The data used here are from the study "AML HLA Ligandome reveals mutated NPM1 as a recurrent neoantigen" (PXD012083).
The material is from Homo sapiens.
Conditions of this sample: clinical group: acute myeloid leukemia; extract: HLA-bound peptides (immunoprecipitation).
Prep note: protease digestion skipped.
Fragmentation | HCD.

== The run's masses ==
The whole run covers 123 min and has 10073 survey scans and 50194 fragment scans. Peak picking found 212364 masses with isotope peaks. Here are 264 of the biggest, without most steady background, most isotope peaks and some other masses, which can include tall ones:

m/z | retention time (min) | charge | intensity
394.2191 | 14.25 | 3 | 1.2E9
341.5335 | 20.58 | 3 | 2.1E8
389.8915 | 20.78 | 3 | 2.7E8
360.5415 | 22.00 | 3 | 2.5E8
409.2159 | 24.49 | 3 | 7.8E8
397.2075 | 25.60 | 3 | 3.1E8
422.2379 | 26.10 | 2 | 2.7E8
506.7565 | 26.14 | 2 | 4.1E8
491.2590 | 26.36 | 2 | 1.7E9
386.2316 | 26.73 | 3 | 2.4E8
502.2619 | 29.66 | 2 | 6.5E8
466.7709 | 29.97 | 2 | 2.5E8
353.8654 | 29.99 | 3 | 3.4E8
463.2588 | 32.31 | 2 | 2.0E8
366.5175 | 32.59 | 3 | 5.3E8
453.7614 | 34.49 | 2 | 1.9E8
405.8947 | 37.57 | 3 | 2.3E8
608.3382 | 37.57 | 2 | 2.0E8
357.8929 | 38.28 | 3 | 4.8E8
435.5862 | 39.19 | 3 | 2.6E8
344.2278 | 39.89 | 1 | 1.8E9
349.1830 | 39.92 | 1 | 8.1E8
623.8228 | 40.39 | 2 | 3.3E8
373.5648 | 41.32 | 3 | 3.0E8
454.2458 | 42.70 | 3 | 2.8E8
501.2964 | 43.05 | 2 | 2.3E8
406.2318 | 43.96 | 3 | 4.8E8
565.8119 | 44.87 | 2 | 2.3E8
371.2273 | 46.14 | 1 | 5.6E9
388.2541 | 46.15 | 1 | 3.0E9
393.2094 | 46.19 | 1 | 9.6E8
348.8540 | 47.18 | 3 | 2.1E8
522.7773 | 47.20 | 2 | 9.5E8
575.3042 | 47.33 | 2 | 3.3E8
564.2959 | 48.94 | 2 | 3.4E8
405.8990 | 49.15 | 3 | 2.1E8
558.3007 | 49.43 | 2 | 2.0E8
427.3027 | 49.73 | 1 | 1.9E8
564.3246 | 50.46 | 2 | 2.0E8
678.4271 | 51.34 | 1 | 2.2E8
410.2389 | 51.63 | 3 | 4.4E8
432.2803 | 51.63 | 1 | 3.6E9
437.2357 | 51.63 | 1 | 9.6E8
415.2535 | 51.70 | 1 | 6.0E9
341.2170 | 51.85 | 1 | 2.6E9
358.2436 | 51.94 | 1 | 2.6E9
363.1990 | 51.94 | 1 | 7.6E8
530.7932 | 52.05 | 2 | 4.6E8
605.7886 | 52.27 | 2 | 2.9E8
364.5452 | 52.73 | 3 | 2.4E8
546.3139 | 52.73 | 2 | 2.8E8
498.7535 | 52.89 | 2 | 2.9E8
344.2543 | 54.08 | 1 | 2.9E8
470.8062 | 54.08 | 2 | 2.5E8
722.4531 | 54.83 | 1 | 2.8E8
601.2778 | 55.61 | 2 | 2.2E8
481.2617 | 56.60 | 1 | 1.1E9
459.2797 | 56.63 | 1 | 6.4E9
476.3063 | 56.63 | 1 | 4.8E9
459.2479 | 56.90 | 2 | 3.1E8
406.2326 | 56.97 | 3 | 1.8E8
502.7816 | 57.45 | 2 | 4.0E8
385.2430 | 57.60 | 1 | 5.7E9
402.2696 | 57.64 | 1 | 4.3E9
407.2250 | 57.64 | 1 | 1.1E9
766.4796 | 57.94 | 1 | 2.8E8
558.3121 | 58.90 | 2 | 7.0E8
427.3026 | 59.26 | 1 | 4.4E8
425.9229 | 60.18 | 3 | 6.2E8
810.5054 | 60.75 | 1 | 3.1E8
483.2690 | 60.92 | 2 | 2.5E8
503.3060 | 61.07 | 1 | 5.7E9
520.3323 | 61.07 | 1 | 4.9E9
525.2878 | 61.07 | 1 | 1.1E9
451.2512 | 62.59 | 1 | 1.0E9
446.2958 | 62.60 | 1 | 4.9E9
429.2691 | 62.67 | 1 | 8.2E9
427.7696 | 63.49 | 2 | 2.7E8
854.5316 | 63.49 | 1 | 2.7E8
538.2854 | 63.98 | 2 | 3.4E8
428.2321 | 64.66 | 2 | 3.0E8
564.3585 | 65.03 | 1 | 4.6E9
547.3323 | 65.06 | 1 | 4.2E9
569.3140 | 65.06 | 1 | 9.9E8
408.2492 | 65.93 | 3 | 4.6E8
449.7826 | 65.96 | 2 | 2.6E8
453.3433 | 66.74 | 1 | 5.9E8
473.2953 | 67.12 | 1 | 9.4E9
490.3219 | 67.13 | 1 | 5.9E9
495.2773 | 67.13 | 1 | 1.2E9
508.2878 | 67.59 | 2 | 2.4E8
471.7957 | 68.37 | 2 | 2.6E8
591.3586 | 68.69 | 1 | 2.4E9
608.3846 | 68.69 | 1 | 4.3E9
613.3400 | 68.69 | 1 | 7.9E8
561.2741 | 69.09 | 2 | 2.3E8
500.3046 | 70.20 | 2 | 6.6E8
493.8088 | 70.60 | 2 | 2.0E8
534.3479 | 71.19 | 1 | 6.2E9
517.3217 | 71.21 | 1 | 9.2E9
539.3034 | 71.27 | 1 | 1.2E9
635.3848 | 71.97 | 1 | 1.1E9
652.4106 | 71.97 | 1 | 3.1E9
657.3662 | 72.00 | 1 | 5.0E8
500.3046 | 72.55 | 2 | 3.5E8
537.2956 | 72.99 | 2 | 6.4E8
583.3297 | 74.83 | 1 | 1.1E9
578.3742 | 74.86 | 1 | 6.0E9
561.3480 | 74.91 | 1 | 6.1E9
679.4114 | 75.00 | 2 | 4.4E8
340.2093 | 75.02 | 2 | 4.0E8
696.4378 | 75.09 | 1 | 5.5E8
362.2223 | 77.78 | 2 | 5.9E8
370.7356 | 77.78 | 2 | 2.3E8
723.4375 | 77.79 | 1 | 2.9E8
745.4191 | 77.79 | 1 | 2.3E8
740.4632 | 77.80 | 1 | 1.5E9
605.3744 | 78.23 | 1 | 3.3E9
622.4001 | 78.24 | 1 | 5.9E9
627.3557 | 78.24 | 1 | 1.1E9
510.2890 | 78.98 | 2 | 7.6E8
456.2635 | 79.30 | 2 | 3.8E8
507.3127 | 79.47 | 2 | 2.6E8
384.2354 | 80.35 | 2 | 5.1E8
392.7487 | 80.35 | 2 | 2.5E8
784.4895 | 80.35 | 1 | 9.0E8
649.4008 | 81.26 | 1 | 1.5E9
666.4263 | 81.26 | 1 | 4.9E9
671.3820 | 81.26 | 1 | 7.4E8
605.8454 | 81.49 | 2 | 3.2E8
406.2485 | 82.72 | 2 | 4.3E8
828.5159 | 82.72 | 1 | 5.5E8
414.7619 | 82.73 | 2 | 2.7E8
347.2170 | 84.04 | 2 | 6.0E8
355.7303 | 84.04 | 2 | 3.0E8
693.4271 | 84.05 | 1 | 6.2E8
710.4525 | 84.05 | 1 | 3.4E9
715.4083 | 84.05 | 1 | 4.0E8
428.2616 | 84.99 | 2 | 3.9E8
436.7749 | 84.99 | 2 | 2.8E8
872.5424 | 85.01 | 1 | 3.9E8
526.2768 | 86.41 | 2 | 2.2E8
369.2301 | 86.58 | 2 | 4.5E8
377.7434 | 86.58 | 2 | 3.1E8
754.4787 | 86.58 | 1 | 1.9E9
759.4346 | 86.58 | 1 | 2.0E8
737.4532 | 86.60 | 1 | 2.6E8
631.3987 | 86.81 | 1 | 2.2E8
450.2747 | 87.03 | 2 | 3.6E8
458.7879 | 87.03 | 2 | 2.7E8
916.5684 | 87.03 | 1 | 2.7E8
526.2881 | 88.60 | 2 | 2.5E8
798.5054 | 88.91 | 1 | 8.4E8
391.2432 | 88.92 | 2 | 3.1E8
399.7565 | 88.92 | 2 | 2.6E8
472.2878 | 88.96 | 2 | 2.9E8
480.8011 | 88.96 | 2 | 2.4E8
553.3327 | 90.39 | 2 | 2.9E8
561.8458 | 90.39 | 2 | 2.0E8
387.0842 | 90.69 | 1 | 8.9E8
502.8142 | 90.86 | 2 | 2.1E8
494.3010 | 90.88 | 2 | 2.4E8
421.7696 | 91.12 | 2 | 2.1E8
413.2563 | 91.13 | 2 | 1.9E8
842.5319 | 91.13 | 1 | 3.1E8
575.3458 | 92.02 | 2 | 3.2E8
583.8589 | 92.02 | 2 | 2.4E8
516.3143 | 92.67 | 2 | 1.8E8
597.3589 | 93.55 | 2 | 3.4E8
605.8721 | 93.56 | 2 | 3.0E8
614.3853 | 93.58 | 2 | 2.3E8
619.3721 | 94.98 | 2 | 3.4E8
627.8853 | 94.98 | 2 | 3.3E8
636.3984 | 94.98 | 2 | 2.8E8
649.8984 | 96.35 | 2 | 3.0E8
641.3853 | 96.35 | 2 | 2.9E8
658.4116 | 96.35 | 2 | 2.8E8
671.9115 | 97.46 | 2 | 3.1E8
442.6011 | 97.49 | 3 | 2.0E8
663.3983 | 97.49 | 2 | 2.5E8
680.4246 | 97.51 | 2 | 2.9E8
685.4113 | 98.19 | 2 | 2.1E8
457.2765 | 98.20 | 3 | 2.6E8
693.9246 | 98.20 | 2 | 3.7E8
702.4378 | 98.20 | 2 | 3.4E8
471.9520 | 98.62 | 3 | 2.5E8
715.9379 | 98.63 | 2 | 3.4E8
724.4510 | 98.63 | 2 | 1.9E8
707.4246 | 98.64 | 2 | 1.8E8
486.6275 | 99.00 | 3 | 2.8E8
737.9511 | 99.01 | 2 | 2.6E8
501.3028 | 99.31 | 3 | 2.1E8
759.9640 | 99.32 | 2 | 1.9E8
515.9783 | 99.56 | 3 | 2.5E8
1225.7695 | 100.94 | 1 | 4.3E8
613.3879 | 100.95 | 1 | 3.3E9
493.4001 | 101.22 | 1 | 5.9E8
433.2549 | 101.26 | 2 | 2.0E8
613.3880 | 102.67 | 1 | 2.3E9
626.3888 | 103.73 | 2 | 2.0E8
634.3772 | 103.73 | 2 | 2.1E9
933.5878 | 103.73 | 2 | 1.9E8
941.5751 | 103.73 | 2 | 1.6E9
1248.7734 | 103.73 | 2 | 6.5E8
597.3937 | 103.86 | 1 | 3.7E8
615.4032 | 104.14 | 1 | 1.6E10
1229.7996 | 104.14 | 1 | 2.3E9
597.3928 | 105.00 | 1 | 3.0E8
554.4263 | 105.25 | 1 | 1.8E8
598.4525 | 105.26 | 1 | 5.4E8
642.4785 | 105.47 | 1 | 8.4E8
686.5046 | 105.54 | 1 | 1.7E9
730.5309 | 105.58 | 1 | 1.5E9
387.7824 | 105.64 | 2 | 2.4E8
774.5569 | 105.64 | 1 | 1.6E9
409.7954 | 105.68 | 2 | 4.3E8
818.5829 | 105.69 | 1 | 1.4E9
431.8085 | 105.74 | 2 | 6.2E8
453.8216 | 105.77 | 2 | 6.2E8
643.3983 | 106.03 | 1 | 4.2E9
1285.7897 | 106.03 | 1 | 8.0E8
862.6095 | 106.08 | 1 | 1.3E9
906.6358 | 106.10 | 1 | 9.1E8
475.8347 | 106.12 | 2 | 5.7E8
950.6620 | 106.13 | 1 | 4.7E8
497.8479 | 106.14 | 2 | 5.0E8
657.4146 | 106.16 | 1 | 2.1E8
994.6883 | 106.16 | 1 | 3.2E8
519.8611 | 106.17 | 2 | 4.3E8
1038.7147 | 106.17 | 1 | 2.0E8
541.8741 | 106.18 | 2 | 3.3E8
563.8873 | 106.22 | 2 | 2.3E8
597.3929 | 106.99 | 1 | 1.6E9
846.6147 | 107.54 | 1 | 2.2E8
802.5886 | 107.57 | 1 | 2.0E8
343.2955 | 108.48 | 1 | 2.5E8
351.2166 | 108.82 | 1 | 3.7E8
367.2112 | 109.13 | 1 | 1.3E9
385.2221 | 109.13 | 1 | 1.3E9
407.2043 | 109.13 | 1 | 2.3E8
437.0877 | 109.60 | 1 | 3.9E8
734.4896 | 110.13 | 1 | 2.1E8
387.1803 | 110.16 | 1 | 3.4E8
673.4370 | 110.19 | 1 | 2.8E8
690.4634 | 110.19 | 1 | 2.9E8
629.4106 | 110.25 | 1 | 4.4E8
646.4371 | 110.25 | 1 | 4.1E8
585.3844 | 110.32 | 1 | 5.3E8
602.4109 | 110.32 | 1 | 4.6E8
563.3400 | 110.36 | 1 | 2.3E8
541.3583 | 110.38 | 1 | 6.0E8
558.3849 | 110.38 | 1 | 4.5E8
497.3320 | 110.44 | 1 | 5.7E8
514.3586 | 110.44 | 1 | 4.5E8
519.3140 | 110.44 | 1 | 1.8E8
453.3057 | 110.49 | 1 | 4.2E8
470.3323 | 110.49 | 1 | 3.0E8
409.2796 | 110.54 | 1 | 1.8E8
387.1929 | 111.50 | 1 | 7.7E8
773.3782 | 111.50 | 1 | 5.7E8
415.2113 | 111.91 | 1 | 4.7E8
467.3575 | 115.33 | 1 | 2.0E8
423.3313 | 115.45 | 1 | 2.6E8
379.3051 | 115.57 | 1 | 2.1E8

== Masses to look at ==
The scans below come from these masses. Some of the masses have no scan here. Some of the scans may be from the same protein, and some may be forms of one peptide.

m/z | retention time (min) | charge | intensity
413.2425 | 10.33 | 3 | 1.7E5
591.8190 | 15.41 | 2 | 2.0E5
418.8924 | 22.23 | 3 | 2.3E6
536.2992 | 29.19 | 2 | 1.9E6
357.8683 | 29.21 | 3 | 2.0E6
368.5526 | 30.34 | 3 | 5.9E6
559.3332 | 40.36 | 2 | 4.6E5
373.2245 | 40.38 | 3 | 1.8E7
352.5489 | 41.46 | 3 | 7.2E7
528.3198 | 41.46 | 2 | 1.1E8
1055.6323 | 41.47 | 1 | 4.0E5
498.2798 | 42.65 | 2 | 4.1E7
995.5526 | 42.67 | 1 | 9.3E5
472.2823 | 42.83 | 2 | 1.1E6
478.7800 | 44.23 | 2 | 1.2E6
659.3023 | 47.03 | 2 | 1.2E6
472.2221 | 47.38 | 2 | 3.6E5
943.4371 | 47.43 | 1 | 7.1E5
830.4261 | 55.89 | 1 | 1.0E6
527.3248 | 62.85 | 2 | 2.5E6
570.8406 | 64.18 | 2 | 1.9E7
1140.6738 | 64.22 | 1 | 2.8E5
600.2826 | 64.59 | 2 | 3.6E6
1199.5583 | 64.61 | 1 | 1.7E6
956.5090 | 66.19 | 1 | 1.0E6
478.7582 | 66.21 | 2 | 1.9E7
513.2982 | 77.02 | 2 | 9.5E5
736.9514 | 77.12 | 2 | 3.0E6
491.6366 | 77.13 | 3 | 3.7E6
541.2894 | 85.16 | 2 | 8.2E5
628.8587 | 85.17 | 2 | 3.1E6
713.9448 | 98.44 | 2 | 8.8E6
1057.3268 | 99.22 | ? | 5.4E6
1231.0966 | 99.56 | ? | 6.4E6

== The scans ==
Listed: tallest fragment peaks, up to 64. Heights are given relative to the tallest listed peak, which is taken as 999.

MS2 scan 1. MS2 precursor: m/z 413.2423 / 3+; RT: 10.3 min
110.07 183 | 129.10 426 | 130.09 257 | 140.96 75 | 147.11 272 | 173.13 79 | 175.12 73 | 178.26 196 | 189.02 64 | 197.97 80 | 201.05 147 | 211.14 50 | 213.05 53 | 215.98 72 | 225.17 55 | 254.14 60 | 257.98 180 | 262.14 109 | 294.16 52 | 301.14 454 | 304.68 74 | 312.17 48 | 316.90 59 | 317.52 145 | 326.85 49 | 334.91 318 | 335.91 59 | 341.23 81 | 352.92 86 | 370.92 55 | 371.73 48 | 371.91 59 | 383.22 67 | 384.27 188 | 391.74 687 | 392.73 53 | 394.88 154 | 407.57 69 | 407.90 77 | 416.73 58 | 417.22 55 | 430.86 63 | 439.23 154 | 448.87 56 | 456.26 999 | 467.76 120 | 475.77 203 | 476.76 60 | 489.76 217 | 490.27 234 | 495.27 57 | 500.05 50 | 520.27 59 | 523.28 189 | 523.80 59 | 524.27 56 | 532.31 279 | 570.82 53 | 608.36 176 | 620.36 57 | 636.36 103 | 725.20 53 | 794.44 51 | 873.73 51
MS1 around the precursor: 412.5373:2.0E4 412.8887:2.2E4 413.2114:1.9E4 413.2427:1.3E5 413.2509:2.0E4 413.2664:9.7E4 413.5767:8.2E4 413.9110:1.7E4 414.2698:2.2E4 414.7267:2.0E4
Interpreted peaks:
456.26,b4
391.74,y6^2+
129.10,y1-18
532.31,y9-18^2+
147.11,y1
130.09,y1-17
490.27,b8^2+ iso1
489.76,b8^2+
523.28,int. HRTQ
110.07,imm. H
439.23,b4-17
341.23,b3
383.22,y6-17^2+
416.73,b7-18^2+
417.22,b7-17^2+
294.16,int. HR
Assignment: RLADHRTQIK (highly likely)
From: Guanine nucleotide exchange protein SMCR8 (SMCR8, Q8TEV9)

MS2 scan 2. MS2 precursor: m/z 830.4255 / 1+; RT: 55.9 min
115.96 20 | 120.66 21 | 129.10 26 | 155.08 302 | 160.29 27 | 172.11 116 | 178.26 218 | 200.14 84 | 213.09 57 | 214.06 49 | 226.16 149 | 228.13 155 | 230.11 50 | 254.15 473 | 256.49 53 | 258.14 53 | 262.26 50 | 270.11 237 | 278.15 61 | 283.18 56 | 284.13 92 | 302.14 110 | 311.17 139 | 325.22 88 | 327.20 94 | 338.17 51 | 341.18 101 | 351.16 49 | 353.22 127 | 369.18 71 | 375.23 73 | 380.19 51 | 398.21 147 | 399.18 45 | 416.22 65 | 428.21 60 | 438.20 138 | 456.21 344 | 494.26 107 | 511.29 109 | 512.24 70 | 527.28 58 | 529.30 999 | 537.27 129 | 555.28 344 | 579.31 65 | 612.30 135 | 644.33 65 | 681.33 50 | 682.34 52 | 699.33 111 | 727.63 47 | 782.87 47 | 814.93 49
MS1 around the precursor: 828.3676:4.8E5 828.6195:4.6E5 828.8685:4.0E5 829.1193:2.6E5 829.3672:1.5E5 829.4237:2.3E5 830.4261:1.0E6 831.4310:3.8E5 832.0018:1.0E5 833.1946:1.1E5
Interpreted peaks:
529.30,y6
254.15,int. PGV
456.21,b5
555.28,b6
155.08,int. PG
270.11,int. DPG
398.21,int. PGVGS
311.17,int. PGVG
438.20,b5-18
612.30,b7
537.27,b6-18
699.33,b8
302.14,b3
511.29,y6-18
375.23,y4
369.18,int. DPGV
644.33,y7
428.21,a5
527.28,a6
213.09,int. DP
258.14,y3-18
681.33,b8-18
399.18,b4
Assignment: VSDPGVGSI (almost certain)
From: Ataxin-2-like protein (ATXN2L, Q8WWM7)

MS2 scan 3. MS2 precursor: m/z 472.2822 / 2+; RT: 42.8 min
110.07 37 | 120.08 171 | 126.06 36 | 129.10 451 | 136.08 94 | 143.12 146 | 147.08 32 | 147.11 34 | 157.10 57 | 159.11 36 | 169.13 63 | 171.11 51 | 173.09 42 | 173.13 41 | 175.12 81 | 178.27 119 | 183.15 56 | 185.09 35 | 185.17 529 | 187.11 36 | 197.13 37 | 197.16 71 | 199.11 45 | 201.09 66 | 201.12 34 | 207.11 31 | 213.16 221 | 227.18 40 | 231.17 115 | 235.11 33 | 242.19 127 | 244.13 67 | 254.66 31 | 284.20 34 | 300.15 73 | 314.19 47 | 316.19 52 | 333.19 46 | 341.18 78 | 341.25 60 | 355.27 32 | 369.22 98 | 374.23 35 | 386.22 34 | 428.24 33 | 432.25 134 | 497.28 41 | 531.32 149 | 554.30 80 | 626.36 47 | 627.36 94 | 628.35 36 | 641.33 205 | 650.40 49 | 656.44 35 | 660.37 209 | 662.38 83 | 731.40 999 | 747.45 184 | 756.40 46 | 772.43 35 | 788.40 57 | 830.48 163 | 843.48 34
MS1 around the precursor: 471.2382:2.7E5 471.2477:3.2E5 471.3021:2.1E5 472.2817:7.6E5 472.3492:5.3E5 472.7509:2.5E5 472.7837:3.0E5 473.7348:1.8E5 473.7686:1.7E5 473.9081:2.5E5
Interpreted peaks:
731.40,y7
185.17,a2
213.16,b2
660.37,y6
830.48,y8
531.32,y5
143.12,int. VA-28
432.25,y4
175.12,y1
300.15,int. VAE
201.09,int. AE
171.11,int. VA
333.19,y3
173.09,int. AE-28
187.11,int. VS
159.11,int. VS-28
284.20,b3
Assignment: IVAEVVSAR (almost certain)
From: Telomere length regulation protein TEL2 homolog (TELO2, Q9Y4R8)

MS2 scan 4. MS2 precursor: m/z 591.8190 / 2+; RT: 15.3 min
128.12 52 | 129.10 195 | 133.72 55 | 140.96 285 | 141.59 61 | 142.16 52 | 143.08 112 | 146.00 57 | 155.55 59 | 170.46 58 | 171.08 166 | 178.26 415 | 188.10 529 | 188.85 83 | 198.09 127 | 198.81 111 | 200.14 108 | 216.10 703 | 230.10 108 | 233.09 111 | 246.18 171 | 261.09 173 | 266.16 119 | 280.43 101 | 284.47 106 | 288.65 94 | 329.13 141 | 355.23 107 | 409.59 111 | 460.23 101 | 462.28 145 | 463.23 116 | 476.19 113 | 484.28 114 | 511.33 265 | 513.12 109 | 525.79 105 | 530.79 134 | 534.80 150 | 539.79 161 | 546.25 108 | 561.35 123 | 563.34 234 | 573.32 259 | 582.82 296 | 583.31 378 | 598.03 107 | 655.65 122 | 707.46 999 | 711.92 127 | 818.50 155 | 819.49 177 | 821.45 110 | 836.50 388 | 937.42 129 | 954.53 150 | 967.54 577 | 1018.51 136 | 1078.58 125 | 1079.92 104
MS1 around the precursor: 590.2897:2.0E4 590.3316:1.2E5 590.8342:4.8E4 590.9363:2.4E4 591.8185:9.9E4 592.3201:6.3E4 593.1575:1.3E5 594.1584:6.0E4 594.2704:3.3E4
Interpreted peaks:
707.46,y6
216.10,b2
967.54,y8
188.10,a2
836.50,y7
583.31,prec-18^2+ iso1
582.82,prec-18^2+
511.33,y4
129.10,y1-18
261.09,int. ME
246.18,y2
534.80,y9^2+
462.28,int. PVHK
329.13,b3-18
1018.51,b9-18
198.09,b2-18
561.35,int. PVHKV
266.16,int. HK
463.23,int. EPVH
484.28,y8^2+
476.19,b4
233.09,int. TM
525.79,y9-18^2+
460.23,b8-18^2+
Assignment: NTMEPVHKVK (almost certain)
From: HMG box transcription factor BBX (BBX, Q8WY36)

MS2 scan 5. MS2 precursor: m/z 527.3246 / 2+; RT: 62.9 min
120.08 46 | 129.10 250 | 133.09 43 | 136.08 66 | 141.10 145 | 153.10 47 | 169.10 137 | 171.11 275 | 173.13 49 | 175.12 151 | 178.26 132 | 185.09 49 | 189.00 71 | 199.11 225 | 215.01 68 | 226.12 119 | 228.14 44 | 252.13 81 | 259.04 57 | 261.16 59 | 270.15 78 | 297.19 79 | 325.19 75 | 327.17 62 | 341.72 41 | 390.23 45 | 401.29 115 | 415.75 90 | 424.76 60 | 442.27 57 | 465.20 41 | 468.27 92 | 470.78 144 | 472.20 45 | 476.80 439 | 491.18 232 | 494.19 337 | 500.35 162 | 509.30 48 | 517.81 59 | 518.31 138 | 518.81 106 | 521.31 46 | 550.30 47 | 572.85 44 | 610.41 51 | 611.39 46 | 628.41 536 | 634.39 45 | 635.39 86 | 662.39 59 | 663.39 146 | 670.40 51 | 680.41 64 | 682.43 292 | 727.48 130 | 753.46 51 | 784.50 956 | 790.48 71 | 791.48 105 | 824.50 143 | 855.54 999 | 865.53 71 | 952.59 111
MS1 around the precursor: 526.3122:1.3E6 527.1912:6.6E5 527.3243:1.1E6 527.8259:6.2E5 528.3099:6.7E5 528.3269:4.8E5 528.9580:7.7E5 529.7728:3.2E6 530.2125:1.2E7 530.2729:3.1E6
Interpreted peaks:
855.54,y8
784.50,y7
628.41,y5
476.80,y9^2+
171.11,a2
199.11,b2
500.35,y4
175.12,y1
141.10,int. PA-28
169.10,int. PA
727.48,y6
226.12,int. PAG
401.29,y3
952.59,y9
518.81,prec-17^2+
252.13,b3-18
270.15,b3
325.19,int. PAGV
327.17,b4
611.39,y5-17
228.14,int. VQ
Assignment: TPAGVQVILR (almost certain)
From: Large ribosomal subunit protein bL34m (MRPL34, Q9BQ48)

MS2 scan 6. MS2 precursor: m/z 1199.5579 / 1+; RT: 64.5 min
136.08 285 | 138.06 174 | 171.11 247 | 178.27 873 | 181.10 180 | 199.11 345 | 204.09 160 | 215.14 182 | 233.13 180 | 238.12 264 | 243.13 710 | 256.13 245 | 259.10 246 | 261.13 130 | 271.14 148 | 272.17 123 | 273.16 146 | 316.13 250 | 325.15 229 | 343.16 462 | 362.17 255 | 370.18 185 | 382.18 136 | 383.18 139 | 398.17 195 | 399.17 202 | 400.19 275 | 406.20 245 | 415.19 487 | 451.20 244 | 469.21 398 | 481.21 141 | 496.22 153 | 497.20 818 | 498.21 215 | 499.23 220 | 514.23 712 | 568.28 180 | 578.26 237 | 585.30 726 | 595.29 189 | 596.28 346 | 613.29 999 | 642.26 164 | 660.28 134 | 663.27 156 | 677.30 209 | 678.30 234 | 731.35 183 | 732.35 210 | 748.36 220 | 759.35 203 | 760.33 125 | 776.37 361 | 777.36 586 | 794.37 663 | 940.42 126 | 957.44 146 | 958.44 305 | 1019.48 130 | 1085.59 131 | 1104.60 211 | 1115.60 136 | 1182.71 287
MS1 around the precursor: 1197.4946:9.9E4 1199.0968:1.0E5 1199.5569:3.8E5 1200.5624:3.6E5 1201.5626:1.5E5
Interpreted peaks:
514.23,int. PTGSGN
243.13,b2
794.37,y8
777.36,y8-17
776.37,y8-18
596.28,y6
136.08,imm. Y
400.19,int. PTGSG
238.12,int. PTG-18
362.17,int. YPT
316.13,int. GSGN
259.10,int. SGN
406.20,b3
256.13,int. PTG
578.26,y6-18
748.36,b7
215.14,a2
271.14,int. GNV
957.44,y9
940.42,y9-17
Assignment: IEYPTGSGNVY (highly likely)
From: Probable E3 ubiquitin-protein ligase IRF2BPL (IRF2BPL, Q9H1B7)

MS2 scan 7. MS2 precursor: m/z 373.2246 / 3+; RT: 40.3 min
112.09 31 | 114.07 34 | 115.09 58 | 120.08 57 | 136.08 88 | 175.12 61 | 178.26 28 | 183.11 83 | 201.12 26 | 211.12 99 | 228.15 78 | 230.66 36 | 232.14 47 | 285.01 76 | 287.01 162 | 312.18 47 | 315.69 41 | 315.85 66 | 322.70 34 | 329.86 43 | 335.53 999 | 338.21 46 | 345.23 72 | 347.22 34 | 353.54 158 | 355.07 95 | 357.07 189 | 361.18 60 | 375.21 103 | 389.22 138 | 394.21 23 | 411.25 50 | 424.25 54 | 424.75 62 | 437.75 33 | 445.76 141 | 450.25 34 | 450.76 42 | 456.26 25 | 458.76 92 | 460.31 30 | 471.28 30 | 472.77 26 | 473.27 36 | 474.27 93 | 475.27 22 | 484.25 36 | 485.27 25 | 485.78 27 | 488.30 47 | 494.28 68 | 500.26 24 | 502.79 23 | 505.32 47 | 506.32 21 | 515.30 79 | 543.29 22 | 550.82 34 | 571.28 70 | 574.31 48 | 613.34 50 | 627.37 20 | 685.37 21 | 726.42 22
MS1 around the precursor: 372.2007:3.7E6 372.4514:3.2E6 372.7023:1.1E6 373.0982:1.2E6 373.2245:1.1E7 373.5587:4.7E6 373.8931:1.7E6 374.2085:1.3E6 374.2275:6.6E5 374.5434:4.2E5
Interpreted peaks:
445.76,y7^2+
375.21,b3
211.12,b2-17
474.27,y4
515.30,y8-17^2+
228.15,b2
345.23,y3
120.08,imm. F
613.34,y5-17
488.30,b4
315.69,y5^2+
347.22,a3
322.70,b5^2+
112.09,imm. R-17
471.28,b4-17
456.26,y4-18
485.27,b8-17^2+
726.42,y6-17
Assignment: ARFLREGRL (almost certain)
From: Telomere length regulation protein TEL2 homolog (TELO2, Q9Y4R8)

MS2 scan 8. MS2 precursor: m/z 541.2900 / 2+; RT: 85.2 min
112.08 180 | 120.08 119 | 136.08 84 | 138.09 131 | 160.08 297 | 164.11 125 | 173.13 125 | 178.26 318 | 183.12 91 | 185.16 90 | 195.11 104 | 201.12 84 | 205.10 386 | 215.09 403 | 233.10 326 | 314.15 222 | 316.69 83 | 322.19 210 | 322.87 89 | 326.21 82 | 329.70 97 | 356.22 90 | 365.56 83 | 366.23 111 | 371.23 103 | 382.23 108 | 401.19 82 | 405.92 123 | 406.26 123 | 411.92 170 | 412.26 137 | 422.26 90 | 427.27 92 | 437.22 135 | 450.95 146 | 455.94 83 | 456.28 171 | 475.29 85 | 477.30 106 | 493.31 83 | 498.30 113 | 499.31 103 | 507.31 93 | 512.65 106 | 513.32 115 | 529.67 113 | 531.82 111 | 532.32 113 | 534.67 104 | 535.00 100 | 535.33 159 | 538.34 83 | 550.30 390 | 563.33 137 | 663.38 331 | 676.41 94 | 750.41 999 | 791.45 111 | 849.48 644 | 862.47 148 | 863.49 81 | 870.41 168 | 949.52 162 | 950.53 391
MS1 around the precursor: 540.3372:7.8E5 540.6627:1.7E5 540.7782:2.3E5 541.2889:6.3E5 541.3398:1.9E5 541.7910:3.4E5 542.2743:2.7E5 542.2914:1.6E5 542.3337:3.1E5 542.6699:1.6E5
Interpreted peaks:
750.41,y6
849.48,y7
215.09,b2-18
950.53,y8
550.30,y4
205.10,a2
663.38,y5
233.10,b2
314.15,b3-18
322.19,y2
437.22,y3
173.13,int. TV-28
120.08,imm. F
201.12,int. TV
401.19,b4-18
Assignment: MTVSIIDRF (almost certain)
From: G2/mitotic-specific cyclin-B1 (CCNB1, P14635)

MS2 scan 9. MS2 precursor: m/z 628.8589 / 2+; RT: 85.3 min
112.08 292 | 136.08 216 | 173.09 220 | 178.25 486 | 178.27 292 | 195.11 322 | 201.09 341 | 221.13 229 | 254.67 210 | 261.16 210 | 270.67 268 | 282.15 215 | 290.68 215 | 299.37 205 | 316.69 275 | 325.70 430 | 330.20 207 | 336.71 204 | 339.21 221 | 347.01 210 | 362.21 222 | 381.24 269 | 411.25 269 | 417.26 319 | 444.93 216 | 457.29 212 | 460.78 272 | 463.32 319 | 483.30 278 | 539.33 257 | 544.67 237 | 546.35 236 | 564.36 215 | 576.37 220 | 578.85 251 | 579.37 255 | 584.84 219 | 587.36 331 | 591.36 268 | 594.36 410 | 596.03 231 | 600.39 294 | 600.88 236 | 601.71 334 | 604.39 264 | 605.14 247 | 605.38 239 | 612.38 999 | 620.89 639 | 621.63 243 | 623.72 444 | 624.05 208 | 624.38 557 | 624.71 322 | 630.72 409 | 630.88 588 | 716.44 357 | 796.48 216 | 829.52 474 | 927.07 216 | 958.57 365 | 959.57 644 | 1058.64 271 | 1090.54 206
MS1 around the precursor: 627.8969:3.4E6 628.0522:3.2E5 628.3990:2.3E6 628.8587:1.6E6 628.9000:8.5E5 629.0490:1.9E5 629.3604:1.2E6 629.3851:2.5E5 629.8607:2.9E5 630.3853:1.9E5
Interpreted peaks: no ion series assigned
Assignment: not identified

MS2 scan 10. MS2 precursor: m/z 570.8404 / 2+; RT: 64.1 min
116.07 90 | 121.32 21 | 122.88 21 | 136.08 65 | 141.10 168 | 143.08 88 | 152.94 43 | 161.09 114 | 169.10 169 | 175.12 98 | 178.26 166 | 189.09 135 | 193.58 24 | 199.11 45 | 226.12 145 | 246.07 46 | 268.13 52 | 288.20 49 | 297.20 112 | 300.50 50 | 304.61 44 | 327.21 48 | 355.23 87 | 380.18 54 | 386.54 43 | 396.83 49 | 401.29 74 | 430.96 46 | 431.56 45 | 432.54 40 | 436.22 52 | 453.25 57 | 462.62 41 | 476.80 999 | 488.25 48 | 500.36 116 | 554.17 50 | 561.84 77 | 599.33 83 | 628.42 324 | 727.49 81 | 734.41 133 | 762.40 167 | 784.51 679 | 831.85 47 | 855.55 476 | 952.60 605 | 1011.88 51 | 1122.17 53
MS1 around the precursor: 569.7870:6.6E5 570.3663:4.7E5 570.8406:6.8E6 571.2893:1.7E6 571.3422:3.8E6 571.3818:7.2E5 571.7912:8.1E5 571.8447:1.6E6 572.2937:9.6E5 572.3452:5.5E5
Relative to scan 5, the neutral mass is about 87.03 Da heavier. Shared peaks include scan 5's y3, y4, y5, y6, y7, y8, y9 and y9^2+.
Interpreted peaks:
476.80,y9^2+
784.51,y7
952.60,y9
855.55,y8
628.42,y5
169.10,int. PA
141.10,int. PA-28
226.12,int. PAG
189.09,b2
500.36,y4
161.09,a2
175.12,y1
727.49,y6
561.84,prec-18^2+
401.29,y3
453.25,int. PAGVQ
268.13,b3-18
288.20,y2
327.21,int. VQV
Assignment: STPAGVQVILR (almost certain)
From: Large ribosomal subunit protein bL34m (MRPL34, Q9BQ48)

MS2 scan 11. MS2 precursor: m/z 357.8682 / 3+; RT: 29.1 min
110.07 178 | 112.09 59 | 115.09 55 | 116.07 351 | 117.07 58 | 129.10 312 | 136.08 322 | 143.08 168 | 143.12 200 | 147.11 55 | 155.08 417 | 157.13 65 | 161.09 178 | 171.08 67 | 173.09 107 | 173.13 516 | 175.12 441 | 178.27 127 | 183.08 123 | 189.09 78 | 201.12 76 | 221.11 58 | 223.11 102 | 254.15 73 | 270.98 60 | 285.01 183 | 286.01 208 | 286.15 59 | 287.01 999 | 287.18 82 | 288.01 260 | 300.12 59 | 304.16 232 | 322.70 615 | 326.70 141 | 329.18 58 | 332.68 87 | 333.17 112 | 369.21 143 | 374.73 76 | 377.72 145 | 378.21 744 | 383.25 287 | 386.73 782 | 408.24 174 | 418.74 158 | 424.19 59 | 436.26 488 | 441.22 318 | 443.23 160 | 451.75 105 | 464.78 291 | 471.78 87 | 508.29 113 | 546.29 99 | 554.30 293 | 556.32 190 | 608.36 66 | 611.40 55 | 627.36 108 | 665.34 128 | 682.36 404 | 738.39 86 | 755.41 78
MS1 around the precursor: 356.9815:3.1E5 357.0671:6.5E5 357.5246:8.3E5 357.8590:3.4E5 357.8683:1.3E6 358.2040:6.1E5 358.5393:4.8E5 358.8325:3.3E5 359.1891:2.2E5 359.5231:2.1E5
Interpreted peaks:
386.73,y6^2+
378.21,y6-17^2+
322.70,y5^2+
436.26,y7^2+
175.12,y1
304.16,y2
556.32,y4-17
443.23,y3-17
377.72,y6-18^2+
183.08,b2-18
627.36,y5-17
173.09,a2
471.78,y8^2+
287.18,y4^2+
755.41,y6-17
286.15,y2-18
112.09,imm. R-17
Assignment: EAVQALRER (almost certain)
From: tRNA-splicing endonuclease subunit Sen34 (TSEN34, Q9BSV6)

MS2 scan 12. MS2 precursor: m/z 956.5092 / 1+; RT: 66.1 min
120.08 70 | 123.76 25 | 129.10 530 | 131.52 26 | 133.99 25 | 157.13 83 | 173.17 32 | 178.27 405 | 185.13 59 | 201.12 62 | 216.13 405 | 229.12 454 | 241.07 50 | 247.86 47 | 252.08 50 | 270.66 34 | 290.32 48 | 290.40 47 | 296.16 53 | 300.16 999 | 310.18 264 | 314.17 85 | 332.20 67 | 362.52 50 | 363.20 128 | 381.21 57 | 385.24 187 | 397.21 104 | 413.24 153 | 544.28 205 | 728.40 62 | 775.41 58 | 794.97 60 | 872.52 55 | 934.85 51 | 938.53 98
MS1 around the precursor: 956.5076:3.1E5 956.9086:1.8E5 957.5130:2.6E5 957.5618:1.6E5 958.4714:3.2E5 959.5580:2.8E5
Interpreted peaks:
300.16,b3
229.12,b2
216.13,int. SK
310.18,y2
544.28,y4
385.24,a4
413.24,b4
363.20,int. FSK
397.21,y3
314.17,int. EAI
157.13,int. AI-28
120.08,imm. F
332.20,int. AIF
201.12,a2
728.40,y6
185.13,int. AI
296.16,int. EAI-18
Assignment: VEAIFSKY (almost certain)
From: Heterogeneous nuclear ribonucleoproteins C1/C2 (HNRNPC, P07910) (or a close relative)

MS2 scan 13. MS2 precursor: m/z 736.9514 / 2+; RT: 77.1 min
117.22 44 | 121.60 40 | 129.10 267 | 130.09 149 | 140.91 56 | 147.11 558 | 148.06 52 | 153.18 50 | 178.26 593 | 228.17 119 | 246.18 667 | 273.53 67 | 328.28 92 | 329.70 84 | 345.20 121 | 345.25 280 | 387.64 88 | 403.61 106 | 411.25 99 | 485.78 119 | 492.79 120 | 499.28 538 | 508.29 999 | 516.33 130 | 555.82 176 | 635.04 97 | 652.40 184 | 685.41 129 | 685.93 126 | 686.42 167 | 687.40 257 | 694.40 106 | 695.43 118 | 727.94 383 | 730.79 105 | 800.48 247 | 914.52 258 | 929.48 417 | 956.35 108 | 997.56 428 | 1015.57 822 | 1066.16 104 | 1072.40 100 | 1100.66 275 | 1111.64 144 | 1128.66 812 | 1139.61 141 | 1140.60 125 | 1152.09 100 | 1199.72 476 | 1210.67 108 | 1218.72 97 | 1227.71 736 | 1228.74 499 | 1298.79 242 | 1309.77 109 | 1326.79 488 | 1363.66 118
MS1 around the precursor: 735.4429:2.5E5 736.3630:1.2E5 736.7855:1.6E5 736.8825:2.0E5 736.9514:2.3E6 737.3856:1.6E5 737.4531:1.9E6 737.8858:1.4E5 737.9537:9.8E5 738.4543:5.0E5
Interpreted peaks:
508.29,b9^2+
1015.57,b9
1128.66,b10
1227.71,b11
246.18,y2
147.11,y1
499.28,b9-18^2+
1326.79,b12
1199.72,y11-18
997.56,b9-18
345.25,y3
1100.66,a10
129.10,y1-18
914.52,b8
687.40,b6
800.48,b7
1298.79,y12-18
555.82,b10-18^2+
130.09,y1-17
1111.64,b10-17
516.33,b4
228.17,y2-18
1309.77,b12-17
Assignment: RVFIGNLNTLVVK (almost certain)
From: Heterogeneous nuclear ribonucleoproteins C1/C2 (HNRNPC, P07910) (or a close relative)

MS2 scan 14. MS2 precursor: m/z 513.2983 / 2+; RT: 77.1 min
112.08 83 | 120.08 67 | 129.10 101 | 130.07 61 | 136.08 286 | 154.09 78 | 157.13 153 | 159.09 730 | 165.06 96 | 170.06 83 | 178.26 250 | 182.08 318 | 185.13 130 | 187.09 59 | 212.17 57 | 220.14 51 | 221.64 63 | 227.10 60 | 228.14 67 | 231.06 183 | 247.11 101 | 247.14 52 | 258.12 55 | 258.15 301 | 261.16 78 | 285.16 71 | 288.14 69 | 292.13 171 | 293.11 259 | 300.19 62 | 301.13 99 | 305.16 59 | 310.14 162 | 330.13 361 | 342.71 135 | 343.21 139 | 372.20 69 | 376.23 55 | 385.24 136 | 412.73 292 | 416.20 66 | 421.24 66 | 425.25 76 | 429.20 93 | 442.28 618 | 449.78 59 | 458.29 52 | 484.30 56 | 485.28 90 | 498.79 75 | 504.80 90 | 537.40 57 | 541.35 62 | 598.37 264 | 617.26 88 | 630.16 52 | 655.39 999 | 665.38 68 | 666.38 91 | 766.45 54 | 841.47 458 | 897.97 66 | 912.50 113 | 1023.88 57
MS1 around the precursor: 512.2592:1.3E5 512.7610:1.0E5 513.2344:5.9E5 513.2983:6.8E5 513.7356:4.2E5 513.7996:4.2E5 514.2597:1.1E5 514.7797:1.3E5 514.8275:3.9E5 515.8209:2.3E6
Interpreted peaks:
655.39,y7
159.09,imm. W
442.28,y4
841.47,y8
412.73,y8-17^2+
598.37,y6
157.13,a2
185.13,b2
912.50,y9
301.13,int. WGG
425.25,y4-17
421.24,y8^2+
541.35,y5
258.12,int. AW
Assignment: LAWGGVPLGR (almost certain)
From: Centrosomal protein of 192 kDa (CEP192, Q8TEP8)

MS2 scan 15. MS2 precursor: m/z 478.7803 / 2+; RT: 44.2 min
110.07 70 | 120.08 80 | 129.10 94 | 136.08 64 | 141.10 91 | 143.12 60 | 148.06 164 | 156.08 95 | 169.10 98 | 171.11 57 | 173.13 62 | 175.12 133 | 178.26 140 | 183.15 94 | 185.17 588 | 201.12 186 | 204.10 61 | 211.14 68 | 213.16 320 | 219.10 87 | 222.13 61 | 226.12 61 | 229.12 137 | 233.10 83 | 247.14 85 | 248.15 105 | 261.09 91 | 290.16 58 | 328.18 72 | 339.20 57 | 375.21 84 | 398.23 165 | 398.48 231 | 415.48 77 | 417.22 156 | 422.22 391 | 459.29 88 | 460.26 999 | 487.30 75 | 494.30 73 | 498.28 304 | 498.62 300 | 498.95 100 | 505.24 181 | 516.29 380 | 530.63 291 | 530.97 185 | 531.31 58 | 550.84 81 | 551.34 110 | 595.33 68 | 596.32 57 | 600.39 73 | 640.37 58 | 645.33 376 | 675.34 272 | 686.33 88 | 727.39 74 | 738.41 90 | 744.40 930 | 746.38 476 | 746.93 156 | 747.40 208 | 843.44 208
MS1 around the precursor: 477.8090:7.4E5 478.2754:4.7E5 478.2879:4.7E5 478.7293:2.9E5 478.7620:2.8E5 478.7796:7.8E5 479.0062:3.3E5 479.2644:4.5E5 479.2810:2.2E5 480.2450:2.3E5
Interpreted peaks:
744.40,y7
185.17,a2
516.29,y5
645.33,y6
213.16,b2
417.22,y4
175.12,y1
Assignment: LVVEVANGR (highly likely)
From: tRNA-splicing endonuclease subunit Sen34 (TSEN34, Q9BSV6)

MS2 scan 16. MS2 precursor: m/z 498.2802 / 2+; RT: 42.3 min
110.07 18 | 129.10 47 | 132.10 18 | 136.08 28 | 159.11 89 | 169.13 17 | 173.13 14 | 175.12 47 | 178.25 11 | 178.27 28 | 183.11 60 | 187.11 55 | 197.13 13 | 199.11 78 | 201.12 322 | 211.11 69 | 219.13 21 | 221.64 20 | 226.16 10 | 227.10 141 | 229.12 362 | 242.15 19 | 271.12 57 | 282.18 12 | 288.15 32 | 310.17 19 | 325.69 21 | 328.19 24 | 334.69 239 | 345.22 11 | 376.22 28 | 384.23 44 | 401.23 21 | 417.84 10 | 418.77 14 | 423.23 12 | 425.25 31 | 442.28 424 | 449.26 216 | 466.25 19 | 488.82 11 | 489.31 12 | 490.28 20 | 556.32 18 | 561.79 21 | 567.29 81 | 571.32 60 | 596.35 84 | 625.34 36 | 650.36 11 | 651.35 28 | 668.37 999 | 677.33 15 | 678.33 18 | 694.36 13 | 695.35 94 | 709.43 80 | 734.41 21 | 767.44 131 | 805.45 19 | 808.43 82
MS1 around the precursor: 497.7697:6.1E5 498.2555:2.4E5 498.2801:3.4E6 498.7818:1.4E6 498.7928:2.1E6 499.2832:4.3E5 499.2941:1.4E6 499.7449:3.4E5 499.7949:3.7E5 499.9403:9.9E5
Interpreted peaks:
668.37,y6
442.28,y4
229.12,b2
201.12,a2
334.69,y6^2+
227.10,int. PE
767.44,y7
199.11,int. PE-28
211.11,b2-18
571.32,y5
175.12,y1
384.23,y7^2+
425.25,y4-17
328.19,b3
325.69,y6-18^2+
221.64,y4^2+
310.17,b3-18
169.13,int. VP-28
197.13,int. VP
345.22,y3
Assignment: EVVPEPVAR (almost certain)
From: Deoxycytidine kinase (DCK, P27707)

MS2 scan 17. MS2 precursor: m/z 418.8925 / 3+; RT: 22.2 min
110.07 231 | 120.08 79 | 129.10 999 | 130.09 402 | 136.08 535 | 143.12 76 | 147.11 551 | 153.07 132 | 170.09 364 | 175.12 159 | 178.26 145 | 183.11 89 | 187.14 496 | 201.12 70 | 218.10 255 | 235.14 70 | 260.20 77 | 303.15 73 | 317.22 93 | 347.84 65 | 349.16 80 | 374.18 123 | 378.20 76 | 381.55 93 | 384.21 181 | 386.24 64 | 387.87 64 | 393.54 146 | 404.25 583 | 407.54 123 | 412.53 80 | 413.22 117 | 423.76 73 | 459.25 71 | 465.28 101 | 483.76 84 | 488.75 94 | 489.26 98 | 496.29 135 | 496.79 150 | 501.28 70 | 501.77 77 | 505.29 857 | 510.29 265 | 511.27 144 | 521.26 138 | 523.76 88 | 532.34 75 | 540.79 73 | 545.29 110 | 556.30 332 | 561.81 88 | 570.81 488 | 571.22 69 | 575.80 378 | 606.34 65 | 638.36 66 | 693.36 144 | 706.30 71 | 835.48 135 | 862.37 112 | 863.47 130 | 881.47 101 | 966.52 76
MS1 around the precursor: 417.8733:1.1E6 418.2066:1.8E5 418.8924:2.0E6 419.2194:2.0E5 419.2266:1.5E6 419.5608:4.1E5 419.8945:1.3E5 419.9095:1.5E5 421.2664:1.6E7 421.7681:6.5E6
Interpreted peaks:
129.10,y1-18
505.29,y9^2+
404.25,y4
147.11,y1
136.08,imm. Y
570.81,y10^2+
130.09,y1-17
218.10,a2
496.79,y9-17^2+
496.29,y9-18^2+
413.22,prec-17^3+
317.22,y3
561.81,y10-18^2+
260.20,y2
532.34,y5
423.76,y8^2+
706.30,b6-17
386.24,y4-18
Assignment: NMYRSAKSGLK (almost certain)
From: DENN domain-containing protein 1C (DENND1C, Q8IV53)

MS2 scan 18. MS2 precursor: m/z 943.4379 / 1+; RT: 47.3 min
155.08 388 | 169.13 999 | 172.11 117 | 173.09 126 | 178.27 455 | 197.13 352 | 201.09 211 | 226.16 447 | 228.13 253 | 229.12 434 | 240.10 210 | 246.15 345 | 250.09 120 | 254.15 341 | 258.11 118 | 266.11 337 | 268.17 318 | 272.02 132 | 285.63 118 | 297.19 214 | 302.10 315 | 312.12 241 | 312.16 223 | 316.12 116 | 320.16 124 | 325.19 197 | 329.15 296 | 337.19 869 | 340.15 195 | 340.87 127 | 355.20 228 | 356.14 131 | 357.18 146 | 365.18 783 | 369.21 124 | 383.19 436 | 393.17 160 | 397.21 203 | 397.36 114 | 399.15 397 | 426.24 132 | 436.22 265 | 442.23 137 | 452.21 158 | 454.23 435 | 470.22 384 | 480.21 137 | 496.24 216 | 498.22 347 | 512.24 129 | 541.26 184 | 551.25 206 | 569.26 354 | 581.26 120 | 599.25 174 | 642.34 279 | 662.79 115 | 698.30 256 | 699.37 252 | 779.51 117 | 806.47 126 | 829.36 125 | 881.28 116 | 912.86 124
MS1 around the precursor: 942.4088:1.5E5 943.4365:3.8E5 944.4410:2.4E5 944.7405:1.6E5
Interpreted peaks:
399.15,b4
470.22,a5
569.26,b6
498.22,b5
246.15,y2
302.10,b3
642.34,y6
698.30,b7
228.13,y2-18
699.37,y7
551.25,b6-18
541.26,a6
357.18,y3-18
480.21,b5-18
Assignment: DEGPVAEQV (almost certain)
From: Ataxin-2-like protein (ATXN2L, Q8WWM7)

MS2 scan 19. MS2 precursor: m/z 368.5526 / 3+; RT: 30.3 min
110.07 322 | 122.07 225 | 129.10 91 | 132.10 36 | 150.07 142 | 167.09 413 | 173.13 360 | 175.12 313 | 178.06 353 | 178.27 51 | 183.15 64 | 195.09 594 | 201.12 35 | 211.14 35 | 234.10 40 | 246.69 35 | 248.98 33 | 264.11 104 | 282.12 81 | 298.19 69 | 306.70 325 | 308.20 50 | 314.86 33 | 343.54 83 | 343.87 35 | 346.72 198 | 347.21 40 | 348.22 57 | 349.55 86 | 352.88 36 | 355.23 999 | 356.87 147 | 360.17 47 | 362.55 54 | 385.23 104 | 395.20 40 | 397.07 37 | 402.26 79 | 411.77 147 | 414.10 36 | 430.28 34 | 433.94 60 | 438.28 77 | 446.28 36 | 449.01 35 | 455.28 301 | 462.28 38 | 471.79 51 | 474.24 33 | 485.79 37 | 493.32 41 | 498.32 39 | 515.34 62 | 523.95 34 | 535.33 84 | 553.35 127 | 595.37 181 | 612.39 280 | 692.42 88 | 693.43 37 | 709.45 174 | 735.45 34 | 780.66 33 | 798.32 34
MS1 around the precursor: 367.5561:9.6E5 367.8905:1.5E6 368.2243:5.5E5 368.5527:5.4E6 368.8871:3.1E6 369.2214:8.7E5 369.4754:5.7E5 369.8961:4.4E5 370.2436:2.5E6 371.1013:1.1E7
Interpreted peaks:
355.23,y6^2+
195.09,b2
167.09,a2
306.70,y5^2+
110.07,imm. H
175.12,y1
455.28,y8^2+
612.39,y5
346.72,y6-17^2+
595.37,y5-17
411.77,y7^2+
385.23,y3-17
264.11,b3-18
692.42,y6-17
349.55,y9^3+
535.33,int. PPIAR
282.12,b3
402.26,y3
438.28,int. PIAR
298.19,y5-17^2+
183.15,int. LP-28
515.34,y4
362.55,prec-18^3+
308.20,int. LPP
395.20,b4
498.32,y4-17
446.28,y8-18^2+
211.14,int. LP
474.24,b5-18
Assignment: GHSLPPIARR (almost certain)
From: F-box only protein 42 (FBXO42, Q6P3S6)

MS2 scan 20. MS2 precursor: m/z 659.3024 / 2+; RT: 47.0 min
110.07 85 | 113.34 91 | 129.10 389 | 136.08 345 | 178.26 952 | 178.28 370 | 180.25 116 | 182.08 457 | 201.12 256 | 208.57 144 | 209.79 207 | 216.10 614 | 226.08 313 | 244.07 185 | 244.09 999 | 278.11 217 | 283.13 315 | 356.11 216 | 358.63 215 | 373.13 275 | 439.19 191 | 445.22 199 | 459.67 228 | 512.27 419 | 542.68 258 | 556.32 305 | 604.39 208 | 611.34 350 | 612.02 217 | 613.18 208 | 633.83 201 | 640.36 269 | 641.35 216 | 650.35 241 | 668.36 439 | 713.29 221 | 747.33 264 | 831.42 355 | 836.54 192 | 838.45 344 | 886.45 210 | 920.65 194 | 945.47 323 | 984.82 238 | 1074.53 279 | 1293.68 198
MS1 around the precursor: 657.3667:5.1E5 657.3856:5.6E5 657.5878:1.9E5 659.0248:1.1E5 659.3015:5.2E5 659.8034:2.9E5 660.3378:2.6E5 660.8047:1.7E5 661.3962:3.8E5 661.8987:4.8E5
Interpreted peaks:
244.09,b2
216.10,a2
182.08,y1
668.36,y6
512.27,y4
831.42,y7
611.34,y5
136.08,imm. Y
945.47,y8
283.13,y2
226.08,b2-18
1074.53,y9
373.13,b3
650.35,y6-18
278.11,int. NY
356.11,b3-17
Assignment: NEENYGVKTTY (almost certain)
From: Ataxin-2-like protein (ATXN2L, Q8WWM7)

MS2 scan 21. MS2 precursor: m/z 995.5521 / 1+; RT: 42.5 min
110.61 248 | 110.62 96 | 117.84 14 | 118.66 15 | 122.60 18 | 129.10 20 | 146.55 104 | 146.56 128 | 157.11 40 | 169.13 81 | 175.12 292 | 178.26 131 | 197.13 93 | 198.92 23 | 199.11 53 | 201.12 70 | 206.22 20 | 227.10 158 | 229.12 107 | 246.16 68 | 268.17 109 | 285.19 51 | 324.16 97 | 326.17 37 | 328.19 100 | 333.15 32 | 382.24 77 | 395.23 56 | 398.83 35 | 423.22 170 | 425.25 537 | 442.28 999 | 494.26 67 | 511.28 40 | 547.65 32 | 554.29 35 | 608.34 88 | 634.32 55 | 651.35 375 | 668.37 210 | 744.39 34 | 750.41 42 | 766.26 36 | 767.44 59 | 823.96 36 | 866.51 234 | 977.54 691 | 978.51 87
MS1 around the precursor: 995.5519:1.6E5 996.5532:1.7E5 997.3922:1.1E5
Same neutral mass as scan 16, at another charge and at about the same time. Recurring here: that scan's b2, b3, y1, y4, y6 and y7.
Interpreted peaks:
442.28,y4
977.54,prec-18
425.25,y4-17
651.35,b6
175.12,y1
866.51,y8
668.37,y6
423.22,int. VPEP
227.10,int. PE
268.17,int. PVA
229.12,b2
328.19,b3
324.16,int. PEP
197.13,int. VP
978.51,prec-17
169.13,int. VP-28
201.12,a2
246.16,y2
494.26,int. PEPVA
767.44,y7
199.11,int. PE-28
750.41,b7
157.11,y1-18
326.17,int. VPE
554.29,b5
Assignment: EVVPEPVAR (almost certain)
From: Deoxycytidine kinase (DCK, P27707)

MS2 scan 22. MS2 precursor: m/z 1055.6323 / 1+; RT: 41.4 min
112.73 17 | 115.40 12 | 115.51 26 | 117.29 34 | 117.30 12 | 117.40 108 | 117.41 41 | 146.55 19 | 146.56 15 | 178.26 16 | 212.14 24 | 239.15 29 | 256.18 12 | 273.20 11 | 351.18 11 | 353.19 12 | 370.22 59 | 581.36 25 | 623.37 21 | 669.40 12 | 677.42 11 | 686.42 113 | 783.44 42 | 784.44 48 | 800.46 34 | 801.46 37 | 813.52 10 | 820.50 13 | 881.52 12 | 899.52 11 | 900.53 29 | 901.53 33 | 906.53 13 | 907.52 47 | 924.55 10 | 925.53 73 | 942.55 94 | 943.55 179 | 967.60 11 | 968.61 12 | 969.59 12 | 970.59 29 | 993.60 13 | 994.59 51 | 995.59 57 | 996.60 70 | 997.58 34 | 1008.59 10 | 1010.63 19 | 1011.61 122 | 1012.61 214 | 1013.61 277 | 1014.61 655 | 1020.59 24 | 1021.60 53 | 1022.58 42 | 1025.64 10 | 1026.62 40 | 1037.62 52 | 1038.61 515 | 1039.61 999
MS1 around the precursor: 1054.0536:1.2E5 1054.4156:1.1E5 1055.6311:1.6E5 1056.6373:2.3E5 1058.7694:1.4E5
Interpreted peaks:
1038.61,prec-17
686.42,y6
370.22,b3
1037.62,prec-18
783.44,y7-17
800.46,y7
623.37,b5
906.53,b8-18
256.18,b2
Assignment: VRNPRITSL (almost certain)
From: Centrosomal protein of 192 kDa (CEP192, Q8TEP8)

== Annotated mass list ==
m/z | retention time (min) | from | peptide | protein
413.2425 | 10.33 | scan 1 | RLADHRTQIK | SMCR8
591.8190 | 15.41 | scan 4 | NTMEPVHKVK | BBX
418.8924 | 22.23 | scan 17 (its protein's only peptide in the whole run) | NMYRSAKSGLK | DENND1C (rests on one peptide)
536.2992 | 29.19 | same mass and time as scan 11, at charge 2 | EAVQALRER | TSEN34
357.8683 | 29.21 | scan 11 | EAVQALRER | TSEN34
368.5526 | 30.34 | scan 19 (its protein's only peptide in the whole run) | GHSLPPIARR | FBXO42 (rests on one peptide)
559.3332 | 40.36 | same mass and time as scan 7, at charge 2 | ARFLREGRL | TELO2
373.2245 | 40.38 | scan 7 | ARFLREGRL | TELO2
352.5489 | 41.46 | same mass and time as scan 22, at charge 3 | VRNPRITSL | CEP192
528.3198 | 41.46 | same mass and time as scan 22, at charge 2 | VRNPRITSL | CEP192
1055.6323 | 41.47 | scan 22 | VRNPRITSL | CEP192
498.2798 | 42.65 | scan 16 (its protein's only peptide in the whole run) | EVVPEPVAR | DCK (rests on one peptide)
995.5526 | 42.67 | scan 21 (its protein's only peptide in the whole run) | EVVPEPVAR | DCK (rests on one peptide)
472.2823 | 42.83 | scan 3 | IVAEVVSAR | TELO2
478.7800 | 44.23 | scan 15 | LVVEVANGR | TSEN34
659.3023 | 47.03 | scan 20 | NEENYGVKTTY | ATXN2L
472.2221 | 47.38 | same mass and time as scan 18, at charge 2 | DEGPVAEQV | ATXN2L
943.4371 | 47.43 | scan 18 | DEGPVAEQV | ATXN2L
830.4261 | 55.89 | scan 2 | VSDPGVGSI | ATXN2L
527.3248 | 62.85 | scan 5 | TPAGVQVILR | MRPL34
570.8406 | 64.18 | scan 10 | STPAGVQVILR | MRPL34
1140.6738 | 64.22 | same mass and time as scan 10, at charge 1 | STPAGVQVILR | MRPL34
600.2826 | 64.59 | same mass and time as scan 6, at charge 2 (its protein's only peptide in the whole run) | IEYPTGSGNVY | IRF2BPL (rests on one peptide)
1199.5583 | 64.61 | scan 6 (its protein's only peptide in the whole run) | IEYPTGSGNVY | IRF2BPL (rests on one peptide)
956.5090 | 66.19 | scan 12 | VEAIFSKY | HNRNPC (or a close relative)
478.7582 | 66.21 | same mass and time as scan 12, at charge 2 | VEAIFSKY | HNRNPC (or a close relative)
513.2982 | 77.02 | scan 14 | LAWGGVPLGR | CEP192
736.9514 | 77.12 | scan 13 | RVFIGNLNTLVVK | HNRNPC (or a close relative)
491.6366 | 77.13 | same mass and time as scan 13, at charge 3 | RVFIGNLNTLVVK | HNRNPC (or a close relative)
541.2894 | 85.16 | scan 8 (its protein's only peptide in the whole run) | MTVSIIDRF | CCNB1 (rests on one peptide)
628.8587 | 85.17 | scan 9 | not assigned | -
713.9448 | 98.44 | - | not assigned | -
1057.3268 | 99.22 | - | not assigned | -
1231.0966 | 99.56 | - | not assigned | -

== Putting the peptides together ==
- Scans 2, 18 and 20: 3 peptides of Ataxin-2-like protein (ATXN2L, Q8WWM7). These scans cover residues 260-270, 484-492 and 646-654 of its 1075 residues.
- Scans 3 and 7: 2 peptides of Telomere length regulation protein TEL2 homolog (TELO2, Q9Y4R8). These scans cover residues 125-133 and 408-416 of its 837 residues.
- Scans 5 and 10: 2 peptides of Large ribosomal subunit protein bL34m (MRPL34, Q9BQ48). These scans cover residues 71-81 of its 92 residues.
- Scans 11 and 15: 2 peptides of tRNA-splicing endonuclease subunit Sen34 (TSEN34, Q9BSV6). These scans cover residues 2-10 and 17-25 of its 310 residues.
- Scans 12 and 13: 2 peptides of Heterogeneous nuclear ribonucleoproteins C1/C2 (HNRNPC, P07910). These scans cover residues 17-29 and 33-40 of its 306 residues. Each could also come from a close relative.
- Scans 14 and 22: 2 peptides of Centrosomal protein of 192 kDa (CEP192, Q8TEP8). These scans cover residues 910-918 and 1772-1781 of its 2537 residues.